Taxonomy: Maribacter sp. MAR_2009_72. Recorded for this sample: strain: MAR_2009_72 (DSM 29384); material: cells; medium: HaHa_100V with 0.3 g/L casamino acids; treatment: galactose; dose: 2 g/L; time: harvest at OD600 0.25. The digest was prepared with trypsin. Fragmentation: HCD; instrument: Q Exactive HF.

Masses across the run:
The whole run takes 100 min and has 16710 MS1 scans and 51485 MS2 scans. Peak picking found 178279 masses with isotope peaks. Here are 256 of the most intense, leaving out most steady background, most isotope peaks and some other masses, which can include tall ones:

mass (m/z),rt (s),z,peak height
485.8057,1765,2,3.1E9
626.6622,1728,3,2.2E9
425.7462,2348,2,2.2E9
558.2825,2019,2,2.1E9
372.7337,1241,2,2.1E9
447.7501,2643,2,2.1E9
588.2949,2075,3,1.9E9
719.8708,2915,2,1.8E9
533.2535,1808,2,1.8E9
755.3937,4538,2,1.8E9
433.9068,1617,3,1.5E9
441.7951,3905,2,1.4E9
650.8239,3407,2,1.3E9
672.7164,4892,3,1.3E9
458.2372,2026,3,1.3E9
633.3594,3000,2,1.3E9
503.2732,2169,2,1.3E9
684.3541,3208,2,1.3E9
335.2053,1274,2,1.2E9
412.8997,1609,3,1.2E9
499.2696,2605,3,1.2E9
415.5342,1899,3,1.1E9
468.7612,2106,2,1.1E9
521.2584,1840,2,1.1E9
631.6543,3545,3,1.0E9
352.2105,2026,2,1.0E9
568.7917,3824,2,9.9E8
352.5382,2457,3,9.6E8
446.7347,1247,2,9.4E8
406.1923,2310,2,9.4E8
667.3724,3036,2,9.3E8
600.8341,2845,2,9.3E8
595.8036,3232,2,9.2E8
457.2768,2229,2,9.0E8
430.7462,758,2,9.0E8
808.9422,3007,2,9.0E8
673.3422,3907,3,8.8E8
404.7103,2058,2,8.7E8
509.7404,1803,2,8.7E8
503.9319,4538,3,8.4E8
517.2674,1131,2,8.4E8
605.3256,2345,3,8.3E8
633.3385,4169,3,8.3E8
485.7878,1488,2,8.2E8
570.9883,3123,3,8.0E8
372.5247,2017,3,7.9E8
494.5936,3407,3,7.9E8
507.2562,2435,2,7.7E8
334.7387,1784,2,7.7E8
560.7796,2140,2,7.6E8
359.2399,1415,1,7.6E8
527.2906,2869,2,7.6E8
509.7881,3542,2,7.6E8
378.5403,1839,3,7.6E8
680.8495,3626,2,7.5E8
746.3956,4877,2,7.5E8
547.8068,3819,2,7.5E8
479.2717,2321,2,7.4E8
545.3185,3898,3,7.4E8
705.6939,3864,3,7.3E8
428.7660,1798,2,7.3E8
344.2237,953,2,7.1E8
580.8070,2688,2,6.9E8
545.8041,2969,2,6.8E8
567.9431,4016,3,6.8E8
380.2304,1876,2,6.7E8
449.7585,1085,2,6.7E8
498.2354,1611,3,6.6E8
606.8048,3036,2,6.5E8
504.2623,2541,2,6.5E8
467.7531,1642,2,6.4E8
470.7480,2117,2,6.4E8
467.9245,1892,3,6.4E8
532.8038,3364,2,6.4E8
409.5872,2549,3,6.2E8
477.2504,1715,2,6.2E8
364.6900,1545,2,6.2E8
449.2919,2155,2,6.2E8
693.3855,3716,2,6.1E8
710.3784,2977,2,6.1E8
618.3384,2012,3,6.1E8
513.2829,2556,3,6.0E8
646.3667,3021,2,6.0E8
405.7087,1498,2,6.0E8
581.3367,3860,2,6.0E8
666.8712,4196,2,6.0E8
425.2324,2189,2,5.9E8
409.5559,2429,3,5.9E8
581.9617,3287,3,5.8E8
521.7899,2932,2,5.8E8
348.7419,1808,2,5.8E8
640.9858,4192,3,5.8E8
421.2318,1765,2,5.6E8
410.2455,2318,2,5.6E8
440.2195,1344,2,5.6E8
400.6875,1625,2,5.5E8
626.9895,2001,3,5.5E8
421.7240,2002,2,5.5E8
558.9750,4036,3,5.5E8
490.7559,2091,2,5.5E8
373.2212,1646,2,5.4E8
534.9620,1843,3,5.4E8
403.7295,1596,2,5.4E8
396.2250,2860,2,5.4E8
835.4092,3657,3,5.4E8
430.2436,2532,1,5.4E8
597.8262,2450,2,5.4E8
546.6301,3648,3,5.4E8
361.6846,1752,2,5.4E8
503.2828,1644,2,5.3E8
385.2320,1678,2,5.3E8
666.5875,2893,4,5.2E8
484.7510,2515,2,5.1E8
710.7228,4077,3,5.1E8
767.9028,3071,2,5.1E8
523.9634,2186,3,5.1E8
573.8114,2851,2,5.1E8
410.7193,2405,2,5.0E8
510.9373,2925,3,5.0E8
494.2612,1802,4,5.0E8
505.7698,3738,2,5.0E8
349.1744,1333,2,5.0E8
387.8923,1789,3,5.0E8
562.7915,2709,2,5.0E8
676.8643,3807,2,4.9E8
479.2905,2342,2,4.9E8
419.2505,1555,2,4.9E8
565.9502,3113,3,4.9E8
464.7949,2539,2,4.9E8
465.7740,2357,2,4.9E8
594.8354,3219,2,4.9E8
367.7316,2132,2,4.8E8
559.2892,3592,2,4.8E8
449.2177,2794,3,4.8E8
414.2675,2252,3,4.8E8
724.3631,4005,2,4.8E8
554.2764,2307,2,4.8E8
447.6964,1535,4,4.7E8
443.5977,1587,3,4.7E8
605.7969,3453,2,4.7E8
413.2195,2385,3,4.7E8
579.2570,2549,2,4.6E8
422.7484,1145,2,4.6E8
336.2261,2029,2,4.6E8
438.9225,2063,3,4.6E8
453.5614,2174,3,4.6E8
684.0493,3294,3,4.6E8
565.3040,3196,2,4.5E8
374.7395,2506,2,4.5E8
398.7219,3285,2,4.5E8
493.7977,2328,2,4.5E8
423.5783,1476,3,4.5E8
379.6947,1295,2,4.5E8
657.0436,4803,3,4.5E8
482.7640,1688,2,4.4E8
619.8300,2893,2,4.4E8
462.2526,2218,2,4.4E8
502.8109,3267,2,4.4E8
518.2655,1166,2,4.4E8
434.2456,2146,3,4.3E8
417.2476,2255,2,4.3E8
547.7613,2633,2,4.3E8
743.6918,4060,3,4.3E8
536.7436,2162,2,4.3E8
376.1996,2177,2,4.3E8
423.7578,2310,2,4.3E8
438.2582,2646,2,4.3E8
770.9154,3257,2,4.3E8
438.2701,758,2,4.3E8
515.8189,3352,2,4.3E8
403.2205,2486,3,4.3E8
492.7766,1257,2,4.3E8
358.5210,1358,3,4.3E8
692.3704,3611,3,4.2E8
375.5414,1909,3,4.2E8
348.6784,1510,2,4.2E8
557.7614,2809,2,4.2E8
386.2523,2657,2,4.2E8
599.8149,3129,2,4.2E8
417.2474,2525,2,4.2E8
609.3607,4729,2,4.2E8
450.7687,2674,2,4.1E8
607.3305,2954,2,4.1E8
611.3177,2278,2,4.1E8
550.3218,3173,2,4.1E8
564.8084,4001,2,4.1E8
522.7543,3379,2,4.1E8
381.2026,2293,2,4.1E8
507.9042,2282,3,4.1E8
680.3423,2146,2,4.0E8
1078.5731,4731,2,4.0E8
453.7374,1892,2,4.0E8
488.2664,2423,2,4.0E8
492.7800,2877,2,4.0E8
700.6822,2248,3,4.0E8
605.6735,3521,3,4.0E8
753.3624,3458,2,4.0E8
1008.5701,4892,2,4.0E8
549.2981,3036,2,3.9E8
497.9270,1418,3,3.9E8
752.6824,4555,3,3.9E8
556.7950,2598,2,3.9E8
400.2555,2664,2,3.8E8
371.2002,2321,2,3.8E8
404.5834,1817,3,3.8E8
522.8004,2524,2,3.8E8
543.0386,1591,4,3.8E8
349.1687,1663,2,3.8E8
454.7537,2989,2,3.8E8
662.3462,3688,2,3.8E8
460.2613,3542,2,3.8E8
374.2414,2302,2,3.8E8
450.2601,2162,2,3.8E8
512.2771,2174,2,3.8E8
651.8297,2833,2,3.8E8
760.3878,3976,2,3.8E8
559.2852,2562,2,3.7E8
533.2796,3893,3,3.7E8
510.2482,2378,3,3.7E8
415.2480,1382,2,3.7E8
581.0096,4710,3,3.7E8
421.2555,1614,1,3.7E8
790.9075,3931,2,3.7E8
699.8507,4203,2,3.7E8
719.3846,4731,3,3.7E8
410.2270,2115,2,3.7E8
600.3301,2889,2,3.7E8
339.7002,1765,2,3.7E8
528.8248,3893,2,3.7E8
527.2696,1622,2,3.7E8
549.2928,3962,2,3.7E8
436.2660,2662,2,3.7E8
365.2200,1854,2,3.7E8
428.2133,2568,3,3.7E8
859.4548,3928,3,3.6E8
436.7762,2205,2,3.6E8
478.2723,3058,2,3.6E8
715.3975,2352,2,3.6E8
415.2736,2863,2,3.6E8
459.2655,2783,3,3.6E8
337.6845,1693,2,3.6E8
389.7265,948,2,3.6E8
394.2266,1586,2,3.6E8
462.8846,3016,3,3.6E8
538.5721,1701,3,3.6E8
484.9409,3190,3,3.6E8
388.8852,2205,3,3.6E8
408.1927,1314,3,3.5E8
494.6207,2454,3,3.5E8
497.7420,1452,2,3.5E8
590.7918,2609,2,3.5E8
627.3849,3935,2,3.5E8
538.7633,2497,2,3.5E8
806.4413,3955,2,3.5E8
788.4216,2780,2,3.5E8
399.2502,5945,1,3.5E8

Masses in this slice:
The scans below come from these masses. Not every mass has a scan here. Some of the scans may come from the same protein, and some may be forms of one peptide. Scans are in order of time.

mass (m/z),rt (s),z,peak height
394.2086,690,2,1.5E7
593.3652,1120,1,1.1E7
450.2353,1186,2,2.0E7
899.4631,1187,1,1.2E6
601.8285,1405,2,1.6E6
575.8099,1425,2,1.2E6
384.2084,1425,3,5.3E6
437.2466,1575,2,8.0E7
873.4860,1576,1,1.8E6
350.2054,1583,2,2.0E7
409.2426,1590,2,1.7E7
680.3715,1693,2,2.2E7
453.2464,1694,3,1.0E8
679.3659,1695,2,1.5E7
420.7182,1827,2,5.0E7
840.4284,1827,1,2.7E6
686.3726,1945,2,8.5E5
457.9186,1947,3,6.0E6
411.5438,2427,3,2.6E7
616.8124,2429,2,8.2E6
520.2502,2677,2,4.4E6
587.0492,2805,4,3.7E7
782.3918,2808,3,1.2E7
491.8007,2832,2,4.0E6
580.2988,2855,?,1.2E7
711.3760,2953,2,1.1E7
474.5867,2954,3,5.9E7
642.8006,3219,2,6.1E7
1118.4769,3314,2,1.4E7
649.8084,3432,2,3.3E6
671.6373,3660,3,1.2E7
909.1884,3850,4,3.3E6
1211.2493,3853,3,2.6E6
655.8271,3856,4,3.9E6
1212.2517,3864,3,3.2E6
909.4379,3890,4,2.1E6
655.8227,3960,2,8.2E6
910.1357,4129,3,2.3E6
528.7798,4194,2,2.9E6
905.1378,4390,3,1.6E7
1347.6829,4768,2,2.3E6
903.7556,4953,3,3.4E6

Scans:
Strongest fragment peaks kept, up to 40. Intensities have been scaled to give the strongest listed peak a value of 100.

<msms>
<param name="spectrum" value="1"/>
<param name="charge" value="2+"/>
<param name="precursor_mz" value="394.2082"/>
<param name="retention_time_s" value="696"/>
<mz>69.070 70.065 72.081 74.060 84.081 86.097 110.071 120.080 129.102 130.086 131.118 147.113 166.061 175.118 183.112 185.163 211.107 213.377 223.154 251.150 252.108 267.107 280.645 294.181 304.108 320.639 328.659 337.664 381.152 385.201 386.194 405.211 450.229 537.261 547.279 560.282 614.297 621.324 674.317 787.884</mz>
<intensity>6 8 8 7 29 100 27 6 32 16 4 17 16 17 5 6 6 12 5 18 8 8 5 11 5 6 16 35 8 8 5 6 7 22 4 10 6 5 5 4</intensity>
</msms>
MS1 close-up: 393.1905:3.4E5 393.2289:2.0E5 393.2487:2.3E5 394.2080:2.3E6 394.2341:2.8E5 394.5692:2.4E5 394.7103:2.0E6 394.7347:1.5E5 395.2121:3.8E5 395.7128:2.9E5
Sequence: none found

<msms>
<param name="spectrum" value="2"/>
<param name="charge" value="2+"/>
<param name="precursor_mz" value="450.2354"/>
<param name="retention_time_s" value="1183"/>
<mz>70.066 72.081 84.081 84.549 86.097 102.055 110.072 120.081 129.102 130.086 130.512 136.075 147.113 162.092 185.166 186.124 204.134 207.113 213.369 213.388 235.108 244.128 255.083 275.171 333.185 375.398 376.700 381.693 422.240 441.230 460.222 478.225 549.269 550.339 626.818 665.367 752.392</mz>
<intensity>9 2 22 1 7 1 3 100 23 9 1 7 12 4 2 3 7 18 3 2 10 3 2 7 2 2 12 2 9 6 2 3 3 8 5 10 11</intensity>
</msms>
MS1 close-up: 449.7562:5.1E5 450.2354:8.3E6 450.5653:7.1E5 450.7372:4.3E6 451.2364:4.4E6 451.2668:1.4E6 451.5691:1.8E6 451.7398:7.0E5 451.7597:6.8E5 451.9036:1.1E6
Sequence: FSDKFAGK [confident, 99%]
Assignments:
- 120.081: imm(F)
- 129.102: y1-18
- 84.081: imm(K-17)
- 207.113: a2
- 376.700: y7(2+)
- 147.113: y1
- 752.392: y7
- 235.108: b2
- 665.367: y6
- 422.240: y4
- 130.086: y1-17
- 550.339: y5
- 275.171: y3
- 204.134: y2
- 441.230: parent-18(2+)
- 478.225: b4
- 186.124: y2-18
- 244.128: int. DK
- 460.222: b4-18
- 333.185: y6(2+)

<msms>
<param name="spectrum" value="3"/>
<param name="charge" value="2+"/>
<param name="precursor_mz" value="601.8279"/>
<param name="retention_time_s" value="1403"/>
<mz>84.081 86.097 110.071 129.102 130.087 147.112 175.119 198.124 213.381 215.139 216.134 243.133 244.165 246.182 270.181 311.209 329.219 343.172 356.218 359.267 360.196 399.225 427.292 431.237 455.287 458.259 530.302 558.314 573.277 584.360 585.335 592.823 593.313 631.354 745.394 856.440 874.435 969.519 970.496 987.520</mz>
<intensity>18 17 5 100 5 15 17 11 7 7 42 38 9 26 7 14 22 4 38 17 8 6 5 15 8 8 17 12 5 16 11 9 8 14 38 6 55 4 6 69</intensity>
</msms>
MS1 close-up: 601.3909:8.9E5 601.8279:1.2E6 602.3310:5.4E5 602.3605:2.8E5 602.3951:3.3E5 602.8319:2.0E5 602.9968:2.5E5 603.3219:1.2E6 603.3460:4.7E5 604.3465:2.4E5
Sequence: SKLENTVANAR [confident, 99%]
Assignments:
- 987.520: y9
- 874.435: y8
- 216.134: b2
- 243.133: int. LE
- 745.394: y7
- 329.219: b3
- 84.081: imm(K-17)
- 530.302: y5
- 86.097: imm(L/I)
- 175.119: y1
- 431.237: y4
- 311.209: b3-18
- 631.354: y6
- 558.314: y10(2+)
- 198.124: b2-18
- 592.823: parent-18(2+)
- 593.313: parent-17(2+)
- 458.259: b4
- 360.196: y3
- 215.139: int. LE-28
- 970.496: y9-17
- 969.519: y9-18
- 343.172: y3-17

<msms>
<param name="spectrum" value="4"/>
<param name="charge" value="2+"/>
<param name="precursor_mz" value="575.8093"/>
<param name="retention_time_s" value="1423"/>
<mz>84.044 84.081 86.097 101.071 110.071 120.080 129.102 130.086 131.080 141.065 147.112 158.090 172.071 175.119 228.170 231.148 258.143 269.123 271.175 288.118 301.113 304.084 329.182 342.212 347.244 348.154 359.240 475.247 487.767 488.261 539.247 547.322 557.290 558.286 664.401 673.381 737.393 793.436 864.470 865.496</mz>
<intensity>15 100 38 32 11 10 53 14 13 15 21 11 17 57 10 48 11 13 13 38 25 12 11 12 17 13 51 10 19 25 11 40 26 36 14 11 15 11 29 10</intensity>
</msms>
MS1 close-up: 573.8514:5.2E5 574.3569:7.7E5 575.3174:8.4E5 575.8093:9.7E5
Sequence: GTQAEFLKEK [fairly confident, 90%]
Assignments:
- 84.081: imm(K-17)
- 129.102: y1-18
- 86.097: imm(L/I)
- 101.071: imm(Q)
- 864.470: y7
- 488.261: y8-17(2+)
- 147.112: y1
- 487.767: y8-18(2+)
- 84.044: imm(E-18)
- 141.065: b2-18
- 664.401: y5
- 130.086: y1-17
- 131.080: a2
- 269.123: b3-18
- 348.154: int. AEF
- 793.436: y6
- 258.143: y2-18
- 120.080: imm(F)

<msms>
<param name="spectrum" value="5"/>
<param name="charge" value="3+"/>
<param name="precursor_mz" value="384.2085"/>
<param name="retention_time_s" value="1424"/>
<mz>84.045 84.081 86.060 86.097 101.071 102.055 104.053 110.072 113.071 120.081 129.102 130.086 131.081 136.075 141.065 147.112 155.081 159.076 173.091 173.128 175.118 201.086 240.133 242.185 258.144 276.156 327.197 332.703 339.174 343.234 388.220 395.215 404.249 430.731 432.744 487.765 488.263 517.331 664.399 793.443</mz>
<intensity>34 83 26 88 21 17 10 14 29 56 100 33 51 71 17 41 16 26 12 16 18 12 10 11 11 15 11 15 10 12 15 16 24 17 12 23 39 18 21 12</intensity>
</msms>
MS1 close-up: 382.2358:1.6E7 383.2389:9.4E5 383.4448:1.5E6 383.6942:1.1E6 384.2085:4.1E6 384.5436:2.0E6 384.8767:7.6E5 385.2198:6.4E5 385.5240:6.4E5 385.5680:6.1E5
The same neutral mass as scan 4, at another charge and at about the same time. Shared peaks include that scan's y1, y5 and y6.
Sequence: GTQAEFLKEK [confident, 99%]
Assignments:
- 129.102: y1-18
- 86.097: imm(L/I)
- 84.081: imm(K-17)
- 120.081: imm(F)
- 131.081: a2
- 147.112: y1
- 488.263: y8-17(2+)
- 84.045: imm(E-18)
- 130.086: y1-17
- 159.076: b2
- 404.249: y3
- 487.765: y8-18(2+)
- 664.399: y5
- 101.071: imm(Q)
- 517.331: y4
- 141.065: b2-18
- 102.055: imm(E)
- 276.156: y2
- 332.703: y5(2+)
- 388.220: y6-18(2+)
- 201.086: int. AE
- 432.744: y7(2+)
- 173.091: int. AE-28
- 793.443: y6
- 258.144: y2-18
- 242.185: int. LK

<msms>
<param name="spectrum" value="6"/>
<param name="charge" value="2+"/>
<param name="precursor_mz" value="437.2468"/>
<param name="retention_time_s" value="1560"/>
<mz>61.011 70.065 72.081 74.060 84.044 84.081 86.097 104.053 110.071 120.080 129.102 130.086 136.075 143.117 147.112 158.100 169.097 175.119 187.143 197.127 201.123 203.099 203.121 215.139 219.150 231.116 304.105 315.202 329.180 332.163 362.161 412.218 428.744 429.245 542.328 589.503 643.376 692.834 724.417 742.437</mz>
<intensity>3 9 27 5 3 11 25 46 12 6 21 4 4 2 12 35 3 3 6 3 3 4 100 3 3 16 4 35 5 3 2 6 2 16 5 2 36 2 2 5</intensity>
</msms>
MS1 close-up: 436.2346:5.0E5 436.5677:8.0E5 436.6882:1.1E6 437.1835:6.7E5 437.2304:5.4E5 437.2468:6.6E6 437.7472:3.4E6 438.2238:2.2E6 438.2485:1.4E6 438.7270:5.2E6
Sequence: MVTINPAK [confident, 99%]
Protein: Amidohydrolase (CJ263_00945, A0A223V0Q2, Maribacter cobaltidurans)
Assignments:
- 203.121: a2
- 104.053: imm(M)
- 643.376: y6
- 315.202: y3
- 72.081: imm(V)
- 86.097: imm(L/I)
- 129.102: y1-18
- 231.116: b2
- 429.245: y4
- 147.112: y1
- 84.081: imm(K-17)
- 70.065: imm(P)
- 412.218: y4-17
- 187.143: int. TI-28
- 329.180: int. TIN
- 74.060: imm(T)
- 542.328: y5
- 742.437: y7
- 130.086: y1-17
- 215.139: int. TI
- 197.127: int. TI-18
- 201.123: y2-17
- 332.163: b3
- 169.097: int. PA

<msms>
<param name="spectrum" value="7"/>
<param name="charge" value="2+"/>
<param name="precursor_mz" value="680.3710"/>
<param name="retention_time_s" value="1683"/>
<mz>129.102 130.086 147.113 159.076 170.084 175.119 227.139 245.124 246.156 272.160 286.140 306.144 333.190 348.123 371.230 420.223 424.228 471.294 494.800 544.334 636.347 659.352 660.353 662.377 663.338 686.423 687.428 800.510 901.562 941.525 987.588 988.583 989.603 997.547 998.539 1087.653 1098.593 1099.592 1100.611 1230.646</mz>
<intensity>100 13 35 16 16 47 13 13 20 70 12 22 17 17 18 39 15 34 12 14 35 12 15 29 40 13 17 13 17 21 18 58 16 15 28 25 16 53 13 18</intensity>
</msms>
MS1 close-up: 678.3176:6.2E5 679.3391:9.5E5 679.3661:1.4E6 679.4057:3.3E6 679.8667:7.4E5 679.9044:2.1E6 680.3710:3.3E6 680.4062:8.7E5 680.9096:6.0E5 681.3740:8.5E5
Sequence: KMTGPALANVEAR with an M+2 precursor [fairly confident, 90%]
Assignments:
- 1099.592: y11 M+1
- 175.119: y1
- 246.156: y2
- 1098.593: y11
- 997.547: y10
- 660.353: y6 M+1
- 659.352: y6

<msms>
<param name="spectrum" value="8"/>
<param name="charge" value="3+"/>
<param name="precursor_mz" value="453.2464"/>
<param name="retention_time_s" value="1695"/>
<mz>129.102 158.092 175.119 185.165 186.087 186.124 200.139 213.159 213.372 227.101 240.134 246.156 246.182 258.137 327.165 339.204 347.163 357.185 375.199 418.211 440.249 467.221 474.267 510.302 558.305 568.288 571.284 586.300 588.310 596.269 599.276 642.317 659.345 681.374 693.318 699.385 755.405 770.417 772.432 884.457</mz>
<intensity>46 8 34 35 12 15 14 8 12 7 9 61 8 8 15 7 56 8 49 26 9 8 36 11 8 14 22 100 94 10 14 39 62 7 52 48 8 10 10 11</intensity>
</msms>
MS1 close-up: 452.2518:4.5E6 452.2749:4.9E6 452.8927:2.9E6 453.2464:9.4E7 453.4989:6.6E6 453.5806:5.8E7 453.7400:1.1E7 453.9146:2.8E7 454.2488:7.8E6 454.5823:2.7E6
Sequence: KMTGPALANVEAR [confident, 99%]
Assignments:
- 586.300: b6
- 588.310: y5
- 659.345: y6
- 246.156: y2
- 375.199: y3
- 699.385: b7
- 642.317: y6-17
- 474.267: y4
- 175.119: y1
- 418.211: b4
- 571.284: y5-17
- 327.165: int. TGPA
- 568.288: b6-18
- 186.087: int. AN
- 884.457: b9
- 772.432: y7
- 770.417: b8
- 158.092: y1-17
- 258.137: b5(2+)
- 357.185: y3-18
- 558.305: a6
- 755.405: y7-17
- 681.374: b7-18
- 339.204: int. GPAL

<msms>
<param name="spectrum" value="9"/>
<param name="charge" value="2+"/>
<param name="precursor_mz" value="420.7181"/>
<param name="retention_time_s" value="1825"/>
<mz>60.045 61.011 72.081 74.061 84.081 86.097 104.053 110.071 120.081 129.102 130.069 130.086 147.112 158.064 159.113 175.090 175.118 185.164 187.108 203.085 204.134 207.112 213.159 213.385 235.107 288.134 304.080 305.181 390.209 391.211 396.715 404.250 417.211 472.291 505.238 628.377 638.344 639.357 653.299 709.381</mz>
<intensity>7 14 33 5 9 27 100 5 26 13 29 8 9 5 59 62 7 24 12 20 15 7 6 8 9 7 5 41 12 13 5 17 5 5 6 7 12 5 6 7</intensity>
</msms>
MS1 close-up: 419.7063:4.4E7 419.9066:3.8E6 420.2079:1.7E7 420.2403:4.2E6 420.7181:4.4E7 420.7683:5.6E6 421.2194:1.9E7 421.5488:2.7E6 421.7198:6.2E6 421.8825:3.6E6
Sequence: MASFVTGK [confident, 99%]
Protein: Acetylornithine aminotransferase (SAMN05192540_0697, A0A1H4K2C6, Maribacter dokdonensis)
Assignments:
- 104.053: imm(M)
- 175.090: a2
- 305.181: y3
- 72.081: imm(V)
- 120.081: imm(F)
- 203.085: b2
- 404.250: y4
- 204.134: y2
- 129.102: y1-18
- 187.108: y2-17
- 638.344: y6
- 84.081: imm(K-17)
- 235.107: int. SF
- 147.112: y1
- 130.086: y1-17
- 207.112: int. SF-28
- 709.381: y7
- 60.045: imm(S)
- 74.061: imm(T)

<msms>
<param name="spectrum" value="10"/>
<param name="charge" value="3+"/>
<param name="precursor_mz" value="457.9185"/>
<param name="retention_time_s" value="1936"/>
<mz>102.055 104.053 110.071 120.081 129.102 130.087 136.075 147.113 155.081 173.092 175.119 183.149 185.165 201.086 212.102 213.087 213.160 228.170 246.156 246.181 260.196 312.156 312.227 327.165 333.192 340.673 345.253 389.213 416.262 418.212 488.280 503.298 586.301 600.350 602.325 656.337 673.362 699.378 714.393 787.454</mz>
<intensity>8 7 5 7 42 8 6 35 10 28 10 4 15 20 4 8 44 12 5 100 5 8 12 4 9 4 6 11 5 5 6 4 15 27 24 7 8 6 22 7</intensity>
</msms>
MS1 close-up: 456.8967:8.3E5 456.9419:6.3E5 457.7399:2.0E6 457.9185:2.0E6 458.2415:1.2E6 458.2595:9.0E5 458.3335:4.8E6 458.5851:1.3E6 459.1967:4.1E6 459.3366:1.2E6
Against scan 8, this peptide measures about 14.02 Da heavier. Recurring here: that scan's b4, b6, b7, y1 and y2. Moved by the same mass: scan 8's y3 to 389.213, y4 to 488.280, y5 to 602.325, y6 to 673.362.
Sequence: KMTGPALANVE(+14.02)AR [fairly confident, 90%]
Assignments:
- 602.325: y5
- 586.301: b6
- 389.213: y3
- 175.119: y1
- 333.192: a3
- 673.362: y6
- 104.053: imm(M)
- 656.337: y6-17
- 488.280: y4
- 699.378: b7
- 418.212: b4
- 246.156: y2

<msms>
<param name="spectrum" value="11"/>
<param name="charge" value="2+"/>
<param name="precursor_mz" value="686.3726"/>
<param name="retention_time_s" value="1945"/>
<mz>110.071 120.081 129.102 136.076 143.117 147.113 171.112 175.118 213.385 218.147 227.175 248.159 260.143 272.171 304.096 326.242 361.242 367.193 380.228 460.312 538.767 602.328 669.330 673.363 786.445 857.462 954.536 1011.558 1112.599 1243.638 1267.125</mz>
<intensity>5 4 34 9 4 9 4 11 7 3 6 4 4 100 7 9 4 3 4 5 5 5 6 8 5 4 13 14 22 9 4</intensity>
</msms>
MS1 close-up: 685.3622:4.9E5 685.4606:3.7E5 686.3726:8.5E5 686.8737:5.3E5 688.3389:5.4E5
Same neutral mass as scan 10, in a different charge state and at about the same time. Recurring here: that scan's y1, y5 and y6.
Sequence: KMTGPALANVE(+14.02)AR [fairly confident, 85%]
Assignments:
- 1112.599: y11
- 1011.558: y10
- 954.536: y9
- 175.118: y1
- 1243.638: y12
- 673.363: y6
- 602.328: y5
- 786.445: y7
- 260.143: b2

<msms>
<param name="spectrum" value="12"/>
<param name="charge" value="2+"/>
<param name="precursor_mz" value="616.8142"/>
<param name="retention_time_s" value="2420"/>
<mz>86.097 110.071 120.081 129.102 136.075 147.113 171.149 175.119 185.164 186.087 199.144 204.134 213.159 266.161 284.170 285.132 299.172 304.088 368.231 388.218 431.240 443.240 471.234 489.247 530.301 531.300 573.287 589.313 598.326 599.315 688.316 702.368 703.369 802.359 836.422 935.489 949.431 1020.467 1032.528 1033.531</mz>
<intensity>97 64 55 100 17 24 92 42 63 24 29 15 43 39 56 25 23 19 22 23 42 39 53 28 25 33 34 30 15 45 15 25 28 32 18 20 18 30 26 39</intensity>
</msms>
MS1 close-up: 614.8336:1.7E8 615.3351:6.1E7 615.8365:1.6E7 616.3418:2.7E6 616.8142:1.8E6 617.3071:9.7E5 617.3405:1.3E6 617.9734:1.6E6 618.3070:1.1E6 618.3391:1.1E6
Sequence: VIAFNN(+0.98)GFHGR [confident, 98%]
Protein: Acetylornithine aminotransferase (SAMN05192540_0697, A0A1H4K2C6, Maribacter dokdonensis)
Assignments:
- 86.097: imm(L/I)
- 110.071: imm(H)
- 185.164: a2
- 120.081: imm(F)
- 213.159: b2
- 175.119: y1
- 573.287: y5
- 802.359: y7
- 1020.467: y9
- 949.431: y8
- 688.316: y6

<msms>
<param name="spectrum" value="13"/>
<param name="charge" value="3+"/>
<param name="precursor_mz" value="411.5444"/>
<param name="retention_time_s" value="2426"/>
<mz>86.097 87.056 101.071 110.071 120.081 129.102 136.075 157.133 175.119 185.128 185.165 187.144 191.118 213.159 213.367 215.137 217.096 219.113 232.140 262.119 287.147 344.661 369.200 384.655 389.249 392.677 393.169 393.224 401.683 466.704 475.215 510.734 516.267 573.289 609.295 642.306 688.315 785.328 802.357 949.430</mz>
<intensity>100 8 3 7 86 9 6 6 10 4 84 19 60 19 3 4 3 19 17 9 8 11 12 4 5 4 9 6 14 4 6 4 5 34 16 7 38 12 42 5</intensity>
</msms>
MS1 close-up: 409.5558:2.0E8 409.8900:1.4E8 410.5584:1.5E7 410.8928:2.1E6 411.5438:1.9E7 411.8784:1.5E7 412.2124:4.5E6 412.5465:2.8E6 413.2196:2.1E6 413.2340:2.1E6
Same neutral mass as scan 12, at another charge and at about the same time. Recurring here: that scan's b2, y1, y5, y6, y7 and y8.
Sequence: VIAFNN(+0.98)GFHGR [confident, 99%]
Protein: Acetylornithine aminotransferase (SAMN05192540_0697, A0A1H4K2C6, Maribacter dokdonensis)
Assignments:
- 86.097: imm(L/I)
- 120.081: imm(F)
- 185.165: a2
- 191.118: int. AF-28
- 802.357: y7
- 688.315: y6
- 573.289: y5
- 219.113: int. AF
- 213.159: b2
- 232.140: y2
- 401.683: y7(2+)
- 369.200: y3
- 785.328: y7-17
- 344.661: y6(2+)
- 175.119: y1
- 393.169: y7-17(2+)
- 262.119: int. FN
- 87.056: imm(N)
- 287.147: y5(2+)
- 110.071: imm(H)
- 157.133: int. IA-28
- 475.215: y8(2+)
- 516.267: y4
- 949.430: y8
- 466.704: y8-17(2+)
- 185.128: int. IA
- 510.734: y9(2+)

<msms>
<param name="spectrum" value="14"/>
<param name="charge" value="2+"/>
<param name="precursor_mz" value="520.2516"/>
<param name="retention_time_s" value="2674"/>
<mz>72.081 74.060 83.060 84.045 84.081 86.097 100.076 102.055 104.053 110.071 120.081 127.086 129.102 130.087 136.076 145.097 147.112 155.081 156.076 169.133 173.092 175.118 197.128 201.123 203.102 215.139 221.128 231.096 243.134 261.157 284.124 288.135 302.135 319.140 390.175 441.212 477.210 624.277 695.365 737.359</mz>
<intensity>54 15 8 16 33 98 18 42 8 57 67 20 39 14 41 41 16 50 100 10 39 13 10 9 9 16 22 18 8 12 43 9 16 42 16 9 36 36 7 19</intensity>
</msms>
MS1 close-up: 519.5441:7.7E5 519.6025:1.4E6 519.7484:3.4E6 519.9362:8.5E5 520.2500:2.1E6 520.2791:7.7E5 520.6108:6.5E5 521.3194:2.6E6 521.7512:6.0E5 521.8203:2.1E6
Sequence: ATELFSAYH with an M+1 precursor [confident, 99%]
Assignments:
- 156.076: y1
- 86.097: imm(L/I)
- 120.081: imm(F)
- 110.071: imm(H)
- 155.081: b2-18
- 284.124: b3-18
- 319.140: y2
- 102.055: imm(E)
- 136.076: imm(Y)
- 145.097: a2
- 173.092: b2
- 477.210: y4
- 624.277: y5
- 737.359: y6
- 231.096: int. TE
- 302.135: b3
- 390.175: y3
- 215.139: int. EL-28
- 84.045: imm(E-18)
- 74.060: imm(T)
- 203.102: int. TE-28
- 243.134: int. EL

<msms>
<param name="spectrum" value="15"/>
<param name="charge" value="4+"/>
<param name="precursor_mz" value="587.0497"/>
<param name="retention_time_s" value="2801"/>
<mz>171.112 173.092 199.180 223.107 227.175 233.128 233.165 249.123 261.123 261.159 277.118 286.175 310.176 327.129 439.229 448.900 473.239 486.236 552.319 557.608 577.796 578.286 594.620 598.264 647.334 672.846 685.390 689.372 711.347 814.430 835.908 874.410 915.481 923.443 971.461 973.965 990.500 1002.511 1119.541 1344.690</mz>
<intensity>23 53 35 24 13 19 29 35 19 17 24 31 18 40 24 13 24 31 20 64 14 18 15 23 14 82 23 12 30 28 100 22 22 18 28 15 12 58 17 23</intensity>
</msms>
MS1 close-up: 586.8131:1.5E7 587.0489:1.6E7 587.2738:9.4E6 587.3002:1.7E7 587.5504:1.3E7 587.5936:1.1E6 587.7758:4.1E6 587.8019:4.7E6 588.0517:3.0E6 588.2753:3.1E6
Sequence: TAIIFEPNDPKEEATHITYR [confident, 99%]
Assignments:
- 835.908: y14(2+)
- 672.846: y11(2+)
- 557.608: y14(3+)
- 173.092: b2
- 327.129: int. PND
- 249.123: int. FE-28
- 199.180: int. II-28
- 286.175: b3
- 233.165: int. IF-28
- 277.118: int. FE
- 439.229: y3
- 1344.690: y11
- 1119.541: y9
- 261.159: int. IF
- 973.965: y16(2+)
- 448.900: y11(3+)
- 227.175: int. II
- 689.372: y5
- 990.500: y8
Further peaks fit a co-eluting peptide: GLSTEVLYYK (2+), giving b2 171.112, y2 310.176, y3 473.239, y5 685.390, y6 814.430, y7 915.481, y8 1002.511

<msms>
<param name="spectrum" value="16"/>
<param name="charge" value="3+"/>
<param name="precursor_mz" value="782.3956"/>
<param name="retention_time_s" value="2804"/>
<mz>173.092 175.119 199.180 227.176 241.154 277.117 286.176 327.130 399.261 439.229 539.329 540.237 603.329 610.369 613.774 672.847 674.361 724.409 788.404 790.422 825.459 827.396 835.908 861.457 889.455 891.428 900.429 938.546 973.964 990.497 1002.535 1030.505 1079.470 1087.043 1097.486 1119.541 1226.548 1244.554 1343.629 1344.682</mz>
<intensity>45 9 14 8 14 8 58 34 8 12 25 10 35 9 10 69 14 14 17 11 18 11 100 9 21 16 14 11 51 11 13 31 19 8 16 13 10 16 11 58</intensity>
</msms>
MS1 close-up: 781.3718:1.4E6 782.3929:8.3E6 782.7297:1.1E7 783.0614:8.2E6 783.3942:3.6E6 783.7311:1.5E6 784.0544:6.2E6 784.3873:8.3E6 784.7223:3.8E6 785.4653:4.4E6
The same neutral mass as scan 15, at another charge and at about the same time. Recurring here: scan 15's b3, y3, y8, y9, y11, y11(2+), y14(2+) and y16(2+).
Sequence: TAIIFEPNDPKEEATHITYR [confident, 99%]
Assignments:
- 835.908: y14(2+)
- 672.847: y11(2+)
- 286.176: b3
- 1344.682: y11
- 973.964: y16(2+)
- 173.092: b2
- 327.130: int. PND
- 1030.505: y17(2+)
- 891.428: y15-18(2+)
- 199.180: int. II-28
- 900.429: y15(2+)
- 1119.541: y9
- 439.229: y3
- 990.497: y8
- 827.396: y14-17(2+)
- 790.422: y6
- 861.457: y7
- 175.119: y1
- 1087.043: y18(2+)
- 227.176: int. II
- 277.117: int. FE
- 399.261: b4

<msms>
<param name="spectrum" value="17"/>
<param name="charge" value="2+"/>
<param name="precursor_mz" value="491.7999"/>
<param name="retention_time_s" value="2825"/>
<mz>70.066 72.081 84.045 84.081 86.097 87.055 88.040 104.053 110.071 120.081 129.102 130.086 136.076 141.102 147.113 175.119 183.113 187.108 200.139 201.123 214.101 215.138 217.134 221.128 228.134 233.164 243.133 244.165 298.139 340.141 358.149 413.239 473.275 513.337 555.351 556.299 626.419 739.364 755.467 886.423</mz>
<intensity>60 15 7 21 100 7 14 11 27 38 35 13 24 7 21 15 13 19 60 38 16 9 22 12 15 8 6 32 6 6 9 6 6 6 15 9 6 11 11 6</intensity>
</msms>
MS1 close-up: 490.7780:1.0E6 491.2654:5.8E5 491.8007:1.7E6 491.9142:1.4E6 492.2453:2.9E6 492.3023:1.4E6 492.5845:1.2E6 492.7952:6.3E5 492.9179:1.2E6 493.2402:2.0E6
Sequence: NIEIIGVPK [confident, 99%]
Assignments:
- 86.097: imm(L/I)
- 70.066: imm(P)
- 200.139: a2
- 129.102: y1-18
- 244.165: y2
- 147.113: y1
- 84.081: imm(K-17)
- 228.134: b2
- 72.081: imm(V)
- 130.086: y1-17
- 755.467: y7
- 215.138: int. IE-28
- 87.055: a1
- 84.045: imm(E-18)
- 626.419: y6
- 413.239: int. EIIG
- 513.337: y5
- 243.133: int. IE

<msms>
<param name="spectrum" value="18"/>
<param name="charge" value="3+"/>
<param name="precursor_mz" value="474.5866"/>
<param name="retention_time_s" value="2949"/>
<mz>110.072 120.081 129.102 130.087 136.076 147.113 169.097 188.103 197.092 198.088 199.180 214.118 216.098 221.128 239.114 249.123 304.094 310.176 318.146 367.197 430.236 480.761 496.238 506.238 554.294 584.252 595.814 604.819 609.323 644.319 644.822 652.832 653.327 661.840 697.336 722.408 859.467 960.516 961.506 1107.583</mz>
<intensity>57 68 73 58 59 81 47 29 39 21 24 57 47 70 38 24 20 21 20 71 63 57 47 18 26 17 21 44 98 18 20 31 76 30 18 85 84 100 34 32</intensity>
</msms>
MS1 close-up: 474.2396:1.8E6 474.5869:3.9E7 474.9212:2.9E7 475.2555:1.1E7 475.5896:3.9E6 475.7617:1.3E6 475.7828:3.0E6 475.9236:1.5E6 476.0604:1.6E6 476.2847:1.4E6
Sequence: VNTFTHILEGYK [confident, 99%]
Protein: Amidohydrolase (CJ263_00945, A0A223V0Q2, Maribacter cobaltidurans)
Assignments:
- 960.516: y8
- 609.323: y5
- 722.408: y6
- 859.467: y7
- 147.113: y1
- 653.327: y11-17(2+)
- 129.102: y1-18
- 367.197: y3
- 221.128: int. TF-28
- 120.081: imm(F)
- 430.236: y7(2+)
- 136.076: imm(Y)
- 130.087: y1-17
- 214.118: b2
- 480.761: y8(2+)
- 110.072: imm(H)
- 496.238: y4
- 216.098: int. NT
- 604.819: y10(2+)
- 197.092: b2-17
- 239.114: int. TH
- 1107.583: y9
- 652.832: y11-18(2+)
- 661.840: y11(2+)
- 188.103: int. NT-28
- 554.294: y9(2+)
- 249.123: int. TF
- 310.176: y2
- 198.088: int. NT-18
- 595.814: y10-18(2+)

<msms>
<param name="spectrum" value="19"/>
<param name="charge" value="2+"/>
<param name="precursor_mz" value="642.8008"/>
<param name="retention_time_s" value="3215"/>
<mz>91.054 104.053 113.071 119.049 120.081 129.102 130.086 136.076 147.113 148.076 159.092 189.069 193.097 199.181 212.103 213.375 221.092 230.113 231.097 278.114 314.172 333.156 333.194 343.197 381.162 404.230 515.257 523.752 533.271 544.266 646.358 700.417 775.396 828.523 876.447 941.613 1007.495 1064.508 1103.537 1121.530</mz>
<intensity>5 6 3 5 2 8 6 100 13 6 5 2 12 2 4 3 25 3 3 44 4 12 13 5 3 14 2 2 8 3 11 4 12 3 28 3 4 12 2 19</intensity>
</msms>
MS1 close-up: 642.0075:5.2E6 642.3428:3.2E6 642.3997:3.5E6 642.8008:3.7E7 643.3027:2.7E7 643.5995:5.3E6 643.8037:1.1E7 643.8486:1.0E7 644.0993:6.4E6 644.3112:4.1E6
Sequence: YGGMTELEAWK [confident, 99%]
Protein: Amidohydrolase (CJ263_00945, A0A223V0Q2, Maribacter cobaltidurans)
Assignments:
- 136.076: imm(Y)
- 278.114: b3
- 876.447: y7
- 221.092: b2
- 1121.530: y10
- 404.230: y3
- 147.113: y1
- 333.194: y2
- 193.097: a2
- 1064.508: y9
- 775.396: y6
- 646.358: y5
- 129.102: y1-18
- 533.271: y4
- 104.053: imm(M)
- 130.086: y1-17
- 159.092: imm(W)
- 1007.495: y8
- 314.172: int. LEA
- 231.097: int. TE
- 515.257: y4-18
- 189.069: int. GM
- 523.752: y9-18(2+)

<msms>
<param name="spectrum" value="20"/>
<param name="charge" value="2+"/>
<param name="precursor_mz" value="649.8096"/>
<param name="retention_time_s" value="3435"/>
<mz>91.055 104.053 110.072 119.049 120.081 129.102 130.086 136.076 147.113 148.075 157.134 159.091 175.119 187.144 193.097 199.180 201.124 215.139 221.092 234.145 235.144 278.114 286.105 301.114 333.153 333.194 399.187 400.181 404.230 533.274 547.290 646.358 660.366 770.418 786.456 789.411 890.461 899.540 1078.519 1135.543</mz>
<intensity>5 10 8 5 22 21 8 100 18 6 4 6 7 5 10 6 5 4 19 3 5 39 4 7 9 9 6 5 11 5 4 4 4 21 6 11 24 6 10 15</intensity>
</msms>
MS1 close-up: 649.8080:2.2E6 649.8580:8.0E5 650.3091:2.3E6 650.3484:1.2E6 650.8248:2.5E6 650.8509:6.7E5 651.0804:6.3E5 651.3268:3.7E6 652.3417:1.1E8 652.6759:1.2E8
Compared with scan 19, this peptide measures about 14.02 Da heavier. Recurring here: that scan's b2, b3, y1, y2 and y3. Shifted by that mass: that scan's y4 to 547.290, y5 to 660.366, y6 to 789.411, y7 to 890.461, y9 to 1078.519.
Sequence: YGGMTELE(+14.02)AWK [tentative, 60%] or YGGMTE(+14.02)LEAWK [doubtful, 25%]
Too few site-determining ions to place the modification firmly.
Protein: Amidohydrolase (CJ263_00945, A0A223V0Q2, Maribacter cobaltidurans)
Assignments (best match):
- 136.076: imm(Y)
- 278.114: b3
- 890.461: y7
- 129.102: y1-18
- 221.092: b2
- 147.113: y1
- 1135.543: y10
- 404.230: y3
- 789.411: y6
- 104.053: imm(M)
- 1078.519: y9
- 193.097: a2
- 333.194: y2
- 130.086: y1-17
- 159.091: imm(W)
- 660.366: y5
- 547.290: y4

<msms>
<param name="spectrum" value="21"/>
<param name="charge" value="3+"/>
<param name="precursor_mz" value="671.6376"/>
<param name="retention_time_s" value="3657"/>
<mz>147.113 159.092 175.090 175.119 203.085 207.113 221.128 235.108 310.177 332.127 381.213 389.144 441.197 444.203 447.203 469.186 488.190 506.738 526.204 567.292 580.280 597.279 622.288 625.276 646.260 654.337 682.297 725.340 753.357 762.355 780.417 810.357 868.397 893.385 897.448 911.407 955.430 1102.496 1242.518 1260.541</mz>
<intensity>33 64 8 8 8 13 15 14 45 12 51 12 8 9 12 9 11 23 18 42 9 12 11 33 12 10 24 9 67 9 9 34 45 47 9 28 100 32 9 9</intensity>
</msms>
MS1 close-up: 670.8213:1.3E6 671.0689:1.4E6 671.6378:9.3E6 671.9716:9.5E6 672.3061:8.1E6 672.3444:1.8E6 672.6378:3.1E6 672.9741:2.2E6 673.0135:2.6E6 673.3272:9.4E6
Sequence: MAEHGVGAGTFSDWWAYK [confident, 99%]
Protein: Amidohydrolase (CJ263_00945, A0A223V0Q2, Maribacter cobaltidurans)
Assignments:
- 955.430: y7
- 159.092: imm(W)
- 381.213: y3
- 893.385: b10-18
- 310.177: y2
- 868.397: y6
- 567.292: y4
- 810.357: b9
- 147.113: y1
- 625.276: b6
- 1102.496: y8
- 911.407: b10
- 682.297: b7
- 526.204: b5
- 235.108: int. FS
- 207.113: int. FS-28
- 597.279: a6
- 332.127: b3
- 447.203: b10-18(2+)
- 389.144: int. SDW
- 488.190: int. DWW
- 1242.518: b13-18
- 444.203: int. WWA
- 1260.541: b13
- 469.186: b4
- 203.085: b2
- 175.090: a2

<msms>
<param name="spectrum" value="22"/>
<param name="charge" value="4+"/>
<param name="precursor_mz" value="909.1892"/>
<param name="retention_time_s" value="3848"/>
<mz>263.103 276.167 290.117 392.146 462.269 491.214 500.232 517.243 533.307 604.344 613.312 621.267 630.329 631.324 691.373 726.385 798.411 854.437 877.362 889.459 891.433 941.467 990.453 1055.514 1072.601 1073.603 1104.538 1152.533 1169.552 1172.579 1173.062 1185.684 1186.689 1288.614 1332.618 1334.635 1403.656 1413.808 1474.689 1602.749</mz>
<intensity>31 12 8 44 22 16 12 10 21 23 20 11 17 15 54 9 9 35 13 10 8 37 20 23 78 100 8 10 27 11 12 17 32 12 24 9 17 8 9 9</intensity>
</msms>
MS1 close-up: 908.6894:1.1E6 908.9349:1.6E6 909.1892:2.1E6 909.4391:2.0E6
Sequence: DFEVSGGGQLLGQPSTINQTGAAAYNNSYSAASVTR with an M+2 precursor [fairly confident, 85%] or DFEVSGGGQLLGQPSTIN(+0.98)QTGAAAYNNSYSAASVTR with an M+1 precursor [doubtful, 10%]
The 1 Da shift has two readings: isotope or deamidation.
Assignments (best match):
- 691.373: y7
- 392.146: b3
- 941.467: y9
- 854.437: y8
- 263.103: b2
- 1169.552: y11
- 1332.618: y12
- 604.344: y6
- 1055.514: y10
- 462.269: y4
- 533.307: y5
- 990.453: b10
- 1403.656: y13
- 491.214: b4
- 877.362: b9
- 1288.614: b13
- 276.167: y2
- 1152.533: y11-17
- 1474.689: y14
- 1602.749: y16

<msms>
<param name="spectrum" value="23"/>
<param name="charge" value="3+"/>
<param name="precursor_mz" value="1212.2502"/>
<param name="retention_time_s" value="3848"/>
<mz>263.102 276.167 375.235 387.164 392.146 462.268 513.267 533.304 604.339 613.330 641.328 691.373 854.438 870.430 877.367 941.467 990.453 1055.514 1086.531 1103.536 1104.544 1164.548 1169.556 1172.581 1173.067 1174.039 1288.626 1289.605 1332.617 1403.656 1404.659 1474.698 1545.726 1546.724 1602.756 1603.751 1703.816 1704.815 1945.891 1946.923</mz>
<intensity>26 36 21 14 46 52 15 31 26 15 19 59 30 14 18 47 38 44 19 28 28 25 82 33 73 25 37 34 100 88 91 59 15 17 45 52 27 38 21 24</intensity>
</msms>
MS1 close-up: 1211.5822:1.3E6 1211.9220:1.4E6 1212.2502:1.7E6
Sequence: DFEVSGGGQLLGQPSTINQTGAAAYNNSYSAASVTR with an M+3 precursor [fairly confident, 90%] or DFEVSGGGQLLGQPSTIN(+0.98)QTGAAAYNNSYSAASVTR with an M+2 precursor [doubtful, 5%]
The 1 Da shift has two readings: isotope or deamidation.
Assignments (best match):
- 1332.617: y12
- 1404.659: y13 M+1
- 1403.656: y13
- 1169.556: y11
- 1474.698: y14
- 691.373: y7
- 462.268: y4
- 1603.751: y16 M+1
- 941.467: y9
- 392.146: b3
- 1602.756: y16
- 1055.514: y10
- 990.453: b10
- 1704.815: y17 M+1
- 1288.626: b13
- 276.167: y2
- 533.304: y5
- 854.438: y8
- 1104.544: b11 M+1
- 1103.536: b11
- 1703.816: y17
- 263.102: b2
- 604.339: y6
- 375.235: y3
- 1945.891: y19
- 641.328: int. PSTINQ
- 877.367: b9
- 1546.724: y15 M+1
- 1545.726: y15
- 513.267: int. PSTIN

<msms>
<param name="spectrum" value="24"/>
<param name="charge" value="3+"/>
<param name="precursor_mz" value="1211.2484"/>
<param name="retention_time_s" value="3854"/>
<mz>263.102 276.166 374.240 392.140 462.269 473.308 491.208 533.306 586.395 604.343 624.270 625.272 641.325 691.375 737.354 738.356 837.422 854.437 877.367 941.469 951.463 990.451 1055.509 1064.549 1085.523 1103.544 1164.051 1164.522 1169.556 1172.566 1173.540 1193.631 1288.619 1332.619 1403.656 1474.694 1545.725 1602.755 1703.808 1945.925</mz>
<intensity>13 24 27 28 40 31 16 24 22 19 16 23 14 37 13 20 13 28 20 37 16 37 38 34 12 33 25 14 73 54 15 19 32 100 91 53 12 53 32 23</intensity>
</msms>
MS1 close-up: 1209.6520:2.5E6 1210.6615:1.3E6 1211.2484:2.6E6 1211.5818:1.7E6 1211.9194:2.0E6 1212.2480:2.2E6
Sequence: DFEVSGGGQLLGQPSTINQTGAAAYNNSYSAASVTR [confident, 99%]
Assignments:
- 1332.619: y12
- 1403.656: y13
- 1169.556: y11
- 1172.566: y23(2+)
- 1602.755: y16
- 1474.694: y14
- 462.269: y4
- 1055.509: y10
- 941.469: y9
- 691.375: y7
- 990.451: b10
- 1103.544: b11
- 1703.808: y17
- 1288.619: b13
- 392.140: b3
- 854.437: y8
- 1164.051: y23-17(2+)
- 533.306: y5
- 276.166: y2
- 1945.925: y19
- 877.367: b9
- 604.343: y6
- 491.208: b4
- 641.325: int. PSTINQ
- 263.102: b2
- 837.422: y8-17
- 1085.523: b11-18
- 1545.725: y15

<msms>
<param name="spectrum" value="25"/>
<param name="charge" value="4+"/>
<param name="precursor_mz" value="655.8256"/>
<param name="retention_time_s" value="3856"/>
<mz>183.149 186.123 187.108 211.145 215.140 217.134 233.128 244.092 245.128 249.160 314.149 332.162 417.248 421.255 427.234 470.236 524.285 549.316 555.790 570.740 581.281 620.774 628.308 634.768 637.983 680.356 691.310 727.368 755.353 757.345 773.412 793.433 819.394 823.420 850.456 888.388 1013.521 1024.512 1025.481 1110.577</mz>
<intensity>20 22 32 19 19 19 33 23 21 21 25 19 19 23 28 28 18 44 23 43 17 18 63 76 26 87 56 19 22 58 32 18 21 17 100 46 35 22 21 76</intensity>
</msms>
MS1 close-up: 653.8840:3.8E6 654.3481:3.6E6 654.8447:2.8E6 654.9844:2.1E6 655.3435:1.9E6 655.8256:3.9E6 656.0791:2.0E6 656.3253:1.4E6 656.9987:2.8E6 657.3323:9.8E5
Sequence: RNEIDEMHDQLKPYGIMQFVR with an M+1 precursor [confident, 99%]
Assignments:
- 850.456: y7
- 680.356: y5
- 1110.577: y9
- 634.768: b10(2+)
- 628.308: b5
- 757.345: b6
- 691.310: b11(2+)
- 888.388: b7
- 549.316: y4
- 570.740: b9(2+)
- 1013.521: y8
- 421.255: y3
- 244.092: int. NE
- 555.790: y9(2+)
- 755.353: b12(2+)
- 332.162: y5-17(2+)
- 793.433: y6

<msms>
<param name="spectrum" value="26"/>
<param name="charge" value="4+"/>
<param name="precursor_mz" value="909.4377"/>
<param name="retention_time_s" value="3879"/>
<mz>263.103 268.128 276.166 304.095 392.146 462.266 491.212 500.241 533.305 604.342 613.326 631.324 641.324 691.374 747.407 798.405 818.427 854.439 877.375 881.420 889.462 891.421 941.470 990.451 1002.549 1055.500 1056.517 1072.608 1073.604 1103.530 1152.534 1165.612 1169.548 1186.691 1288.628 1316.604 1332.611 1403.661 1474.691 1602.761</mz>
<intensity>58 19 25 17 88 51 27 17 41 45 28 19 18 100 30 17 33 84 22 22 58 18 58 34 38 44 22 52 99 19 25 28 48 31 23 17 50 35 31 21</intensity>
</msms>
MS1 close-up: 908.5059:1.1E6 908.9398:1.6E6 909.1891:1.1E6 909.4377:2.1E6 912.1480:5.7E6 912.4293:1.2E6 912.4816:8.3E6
Sequence: DFEVSGGGQLLGQPSTINQTGAAAYNNSYSAASVTR with an M+3 precursor [leaning, 75%] or DFEVSGGGQLLGQPSTIN(+0.98)QTGAAAYNNSYSAASVTR with an M+2 precursor [doubtful, 20%]
The 1 Da shift has two readings: isotope or deamidation.
Assignments (best match):
- 691.374: y7
- 392.146: b3
- 854.439: y8
- 263.103: b2
- 941.470: y9
- 462.266: y4
- 1332.611: y12
- 1169.548: y11
- 604.342: y6
- 1055.500: y10
- 533.305: y5
- 1403.661: y13
- 990.451: b10
- 1474.691: y14
- 491.212: b4
- 1152.534: y11-17
- 276.166: y2
- 1288.628: b13
- 877.375: b9
- 1602.761: y16
- 1103.530: b11
- 641.324: int. PSTINQ

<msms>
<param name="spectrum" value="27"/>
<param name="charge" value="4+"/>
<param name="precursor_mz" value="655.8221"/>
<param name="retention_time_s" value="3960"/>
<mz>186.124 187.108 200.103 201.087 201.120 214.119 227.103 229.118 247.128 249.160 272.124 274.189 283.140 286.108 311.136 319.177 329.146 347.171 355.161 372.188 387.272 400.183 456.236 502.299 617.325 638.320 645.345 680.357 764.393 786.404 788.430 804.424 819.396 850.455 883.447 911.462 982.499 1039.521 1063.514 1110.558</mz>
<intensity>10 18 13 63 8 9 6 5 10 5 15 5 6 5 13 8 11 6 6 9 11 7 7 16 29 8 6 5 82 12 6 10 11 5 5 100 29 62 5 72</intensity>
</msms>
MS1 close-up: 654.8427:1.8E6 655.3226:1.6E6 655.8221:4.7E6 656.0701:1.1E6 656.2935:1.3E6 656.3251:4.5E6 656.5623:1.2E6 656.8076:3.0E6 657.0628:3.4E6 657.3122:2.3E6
Sequence: no reliable match

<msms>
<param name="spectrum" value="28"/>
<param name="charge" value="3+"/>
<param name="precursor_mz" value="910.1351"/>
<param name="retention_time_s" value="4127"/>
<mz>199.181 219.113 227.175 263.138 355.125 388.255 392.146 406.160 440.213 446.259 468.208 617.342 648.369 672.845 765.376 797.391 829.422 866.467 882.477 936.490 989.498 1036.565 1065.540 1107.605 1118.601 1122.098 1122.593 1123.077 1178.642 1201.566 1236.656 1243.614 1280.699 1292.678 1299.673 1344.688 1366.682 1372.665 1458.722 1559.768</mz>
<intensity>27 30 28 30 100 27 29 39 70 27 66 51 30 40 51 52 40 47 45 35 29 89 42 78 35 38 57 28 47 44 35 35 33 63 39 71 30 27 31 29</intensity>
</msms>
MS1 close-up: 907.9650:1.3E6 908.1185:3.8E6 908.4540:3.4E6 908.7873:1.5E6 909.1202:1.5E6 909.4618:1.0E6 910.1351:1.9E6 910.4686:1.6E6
Sequence: QGADILEEALKTNPENENIM(+15.99)IQLK with an M+1 precursor [leaning, 75%] or Q(+0.98)GADILEEALKTNPENENIM(+15.99)IQLK [doubtful, 10%]
The 1 Da shift has two readings: isotope or deamidation.
Assignments (best match):
- 355.125: b4-17
- 1344.688: y11
- 468.208: b5-17
- 1122.593: y19(2+) M+1
- 1178.642: y20(2+)
- 1065.540: y18(2+)
- 672.845: y11(2+)
- 1122.098: y19(2+)
- 1118.601: y9
- 936.490: y16(2+)
- 1458.722: y12
- 648.369: y5
- 1366.682: b13-17
- 1559.768: y13
- 388.255: y3

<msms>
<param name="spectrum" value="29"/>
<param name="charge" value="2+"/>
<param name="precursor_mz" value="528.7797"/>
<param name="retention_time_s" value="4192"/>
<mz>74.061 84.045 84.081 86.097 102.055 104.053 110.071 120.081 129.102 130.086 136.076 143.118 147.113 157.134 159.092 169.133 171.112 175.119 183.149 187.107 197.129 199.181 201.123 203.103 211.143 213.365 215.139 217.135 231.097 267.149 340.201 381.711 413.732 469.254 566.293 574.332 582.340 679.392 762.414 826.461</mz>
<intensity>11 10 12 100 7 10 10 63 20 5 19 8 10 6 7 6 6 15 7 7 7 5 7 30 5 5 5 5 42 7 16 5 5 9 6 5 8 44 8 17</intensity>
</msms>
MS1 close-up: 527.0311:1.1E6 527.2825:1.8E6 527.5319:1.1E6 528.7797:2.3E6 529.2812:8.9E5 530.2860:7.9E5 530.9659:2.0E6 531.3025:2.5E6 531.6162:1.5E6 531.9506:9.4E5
Sequence: TEFPLFFR [confident, 99%]
Protein: Uncharacterized membrane protein SpoIIM, required for sporulation (SAMN05192545_0601, A0ABY0U400, Maribacter dokdonensis)
Assignments:
- 86.097: imm(L/I)
- 120.081: imm(F)
- 679.392: y5
- 231.097: b2
- 203.103: a2
- 826.461: y6
- 340.201: y5(2+)
- 175.119: y1
- 74.061: a1
- 84.045: imm(E-18)
- 469.254: y3
- 582.340: y4
- 183.149: int. PL-28
- 102.055: imm(E)
- 211.143: int. PL
- 413.732: y6(2+)

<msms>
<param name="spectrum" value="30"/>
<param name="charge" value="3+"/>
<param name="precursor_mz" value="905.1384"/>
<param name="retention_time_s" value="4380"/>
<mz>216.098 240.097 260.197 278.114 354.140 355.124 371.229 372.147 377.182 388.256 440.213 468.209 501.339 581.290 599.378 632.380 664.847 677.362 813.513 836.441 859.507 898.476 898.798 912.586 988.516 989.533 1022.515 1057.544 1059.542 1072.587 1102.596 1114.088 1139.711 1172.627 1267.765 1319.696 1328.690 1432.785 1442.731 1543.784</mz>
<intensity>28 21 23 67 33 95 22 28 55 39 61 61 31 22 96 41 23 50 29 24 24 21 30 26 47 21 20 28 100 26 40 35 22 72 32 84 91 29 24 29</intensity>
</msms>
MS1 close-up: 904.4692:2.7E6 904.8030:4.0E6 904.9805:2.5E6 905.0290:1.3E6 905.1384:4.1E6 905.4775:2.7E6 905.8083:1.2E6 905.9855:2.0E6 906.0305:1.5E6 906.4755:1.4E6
Sequence: QGADILEEALKTNPENENIMIQLK with an M+2 precursor [confident, 99%]
Assignments:
- 355.124: b4-17
- 1328.690: y11
- 468.209: b5-17
- 632.380: y5
- 1102.596: y9
- 388.256: y3
- 1114.088: y19(2+)
- 354.140: b4-18
- 501.339: y4
- 898.798: parent-17(3+)
- 1543.784: y13
- 1057.544: y18(2+)
- 216.098: int. TN
- 859.507: y7
- 1442.731: y12
- 836.441: y14(2+)
- 260.197: y2
- 664.847: y11(2+)
- 581.290: b6-17
- 371.229: y3-17
- 240.097: b3-17
- 1022.515: b10-18

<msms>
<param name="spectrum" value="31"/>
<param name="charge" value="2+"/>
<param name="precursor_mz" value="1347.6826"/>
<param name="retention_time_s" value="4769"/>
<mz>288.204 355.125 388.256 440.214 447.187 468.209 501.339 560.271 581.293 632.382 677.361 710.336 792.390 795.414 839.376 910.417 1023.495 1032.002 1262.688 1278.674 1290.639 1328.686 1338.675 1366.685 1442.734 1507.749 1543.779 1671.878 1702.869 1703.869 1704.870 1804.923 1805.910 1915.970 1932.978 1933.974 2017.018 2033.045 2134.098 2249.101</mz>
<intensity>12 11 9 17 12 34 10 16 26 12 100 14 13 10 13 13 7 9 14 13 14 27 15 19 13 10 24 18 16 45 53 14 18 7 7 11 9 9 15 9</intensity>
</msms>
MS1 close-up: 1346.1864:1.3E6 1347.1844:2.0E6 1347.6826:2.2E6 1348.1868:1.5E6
Sequence: (-17.03)-QGADILEEALKTNPENENIMIQLK [confident, 99%]
Assignments:
- 468.209: b5
- 1328.686: y11
- 581.293: b6
- 1543.779: y13
- 1366.685: b13
- 1671.878: y14
- 440.214: a5
- 1338.675: parent-18(2+)
- 710.336: b7
- 910.417: b9
- 1442.734: y12
- 839.376: b8
- 632.382: y5
- 355.125: b4
- 501.339: y4
- 1032.002: b19(2+)
- 388.256: y3
- 1023.495: b10

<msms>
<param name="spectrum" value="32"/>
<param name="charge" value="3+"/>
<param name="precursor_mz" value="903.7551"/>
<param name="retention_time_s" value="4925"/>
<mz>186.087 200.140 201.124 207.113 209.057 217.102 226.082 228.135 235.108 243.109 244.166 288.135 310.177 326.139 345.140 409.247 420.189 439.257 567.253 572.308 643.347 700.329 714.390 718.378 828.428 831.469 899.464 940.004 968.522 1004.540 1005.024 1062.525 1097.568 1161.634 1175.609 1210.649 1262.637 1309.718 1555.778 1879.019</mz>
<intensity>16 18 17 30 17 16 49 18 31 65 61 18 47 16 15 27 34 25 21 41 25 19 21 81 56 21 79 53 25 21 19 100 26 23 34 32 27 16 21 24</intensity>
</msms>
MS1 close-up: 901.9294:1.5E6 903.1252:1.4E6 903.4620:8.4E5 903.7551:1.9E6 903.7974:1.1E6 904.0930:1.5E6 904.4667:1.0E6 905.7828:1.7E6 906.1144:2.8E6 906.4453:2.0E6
Sequence: no confident match
Some peaks fit a peptide that may have been co-isolated: FSANFGYDLSENTSLYANAAYVYK (3+), giving b2 235.108, y2 310.177, y3 409.247, b4 420.189, b5 567.253, y4 572.308, y5 643.347, y7 828.428, y8 899.464, y9 1062.525, y10 1175.609, y11 1262.637

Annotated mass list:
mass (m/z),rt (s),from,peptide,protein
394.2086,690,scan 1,unlabelled,-
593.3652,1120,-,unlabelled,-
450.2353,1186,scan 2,FSDKFAGK,-
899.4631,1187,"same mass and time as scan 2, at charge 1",FSDKFAGK,-
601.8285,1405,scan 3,SKLENTVANAR,-
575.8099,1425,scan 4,GTQAEFLKEK,-
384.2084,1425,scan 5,GTQAEFLKEK,-
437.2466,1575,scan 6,MVTINPAK,Amidohydrolase (A0A223V0Q2)
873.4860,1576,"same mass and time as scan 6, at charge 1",MVTINPAK,Amidohydrolase (A0A223V0Q2)
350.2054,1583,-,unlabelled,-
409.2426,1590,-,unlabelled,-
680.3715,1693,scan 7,KMTGPALANVEAR with an M+2 precursor,-
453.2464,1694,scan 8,KMTGPALANVEAR,-
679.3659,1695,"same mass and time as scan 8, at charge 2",KMTGPALANVEAR,-
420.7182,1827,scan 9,MASFVTGK,Acetylornithine aminotransferase (A0A1H4K2C6)
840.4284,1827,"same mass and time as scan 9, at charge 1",MASFVTGK,Acetylornithine aminotransferase (A0A1H4K2C6)
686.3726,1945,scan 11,KMTGPALANVE(+14.02)AR,-
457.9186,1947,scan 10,KMTGPALANVE(+14.02)AR,-
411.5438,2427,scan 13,VIAFNN(+0.98)GFHGR,Acetylornithine aminotransferase (A0A1H4K2C6)
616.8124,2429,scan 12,VIAFNN(+0.98)GFHGR,Acetylornithine aminotransferase (A0A1H4K2C6)
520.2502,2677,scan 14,ATELFSAYH with an M+1 precursor,-
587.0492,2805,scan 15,TAIIFEPNDPKEEATHITYR,-
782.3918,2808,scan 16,TAIIFEPNDPKEEATHITYR,-
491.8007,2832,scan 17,NIEIIGVPK,-
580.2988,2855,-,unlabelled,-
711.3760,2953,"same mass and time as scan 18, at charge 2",VNTFTHILEGYK,Amidohydrolase (A0A223V0Q2)
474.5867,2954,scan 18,VNTFTHILEGYK,Amidohydrolase (A0A223V0Q2)
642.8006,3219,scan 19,YGGMTELEAWK,Amidohydrolase (A0A223V0Q2)
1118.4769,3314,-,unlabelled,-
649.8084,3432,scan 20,YGGMTELE(+14.02)AWK (site uncertain),Amidohydrolase (A0A223V0Q2)
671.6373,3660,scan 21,MAEHGVGAGTFSDWWAYK,Amidohydrolase (A0A223V0Q2)
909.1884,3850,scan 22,DFEVSGGGQLLGQPSTINQTGAAAYNNSYSAASVTR with an M+2 precursor,-
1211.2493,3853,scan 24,DFEVSGGGQLLGQPSTINQTGAAAYNNSYSAASVTR,-
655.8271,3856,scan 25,RNEIDEMHDQLKPYGIMQFVR with an M+1 precursor,-
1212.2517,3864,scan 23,DFEVSGGGQLLGQPSTINQTGAAAYNNSYSAASVTR with an M+3 precursor,-
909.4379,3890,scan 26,DFEVSGGGQLLGQPSTINQTGAAAYNNSYSAASVTR with an M+3 precursor (uncertain),-
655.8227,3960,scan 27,unlabelled,-
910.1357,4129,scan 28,QGADILEEALKTNPENENIM(+15.99)IQLK with an M+1 precursor (uncertain),-
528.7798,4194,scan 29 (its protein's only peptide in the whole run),TEFPLFFR,"Uncharacterized membrane protein SpoIIM, required for sporulation (A0ABY0U400) (rests on one peptide)"
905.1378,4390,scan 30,QGADILEEALKTNPENENIMIQLK with an M+2 precursor,-
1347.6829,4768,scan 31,(-17.03)-QGADILEEALKTNPENENIMIQLK,-
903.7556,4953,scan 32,unlabelled,-

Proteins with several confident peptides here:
- Scans 6, 18, 19, 20 and 21: 4 peptides of Amidohydrolase (CJ263_00945, A0A223V0Q2, Maribacter cobaltidurans). These scans cover residues 796-807, 812-829 and 873-891 of its 984 residues.
- Scans 9, 12 and 13: 2 peptides of Acetylornithine aminotransferase (SAMN05192540_0697, A0A1H4K2C6, Maribacter dokdonensis). These scans cover residues 106-113 and 116-126 of its 374 residues.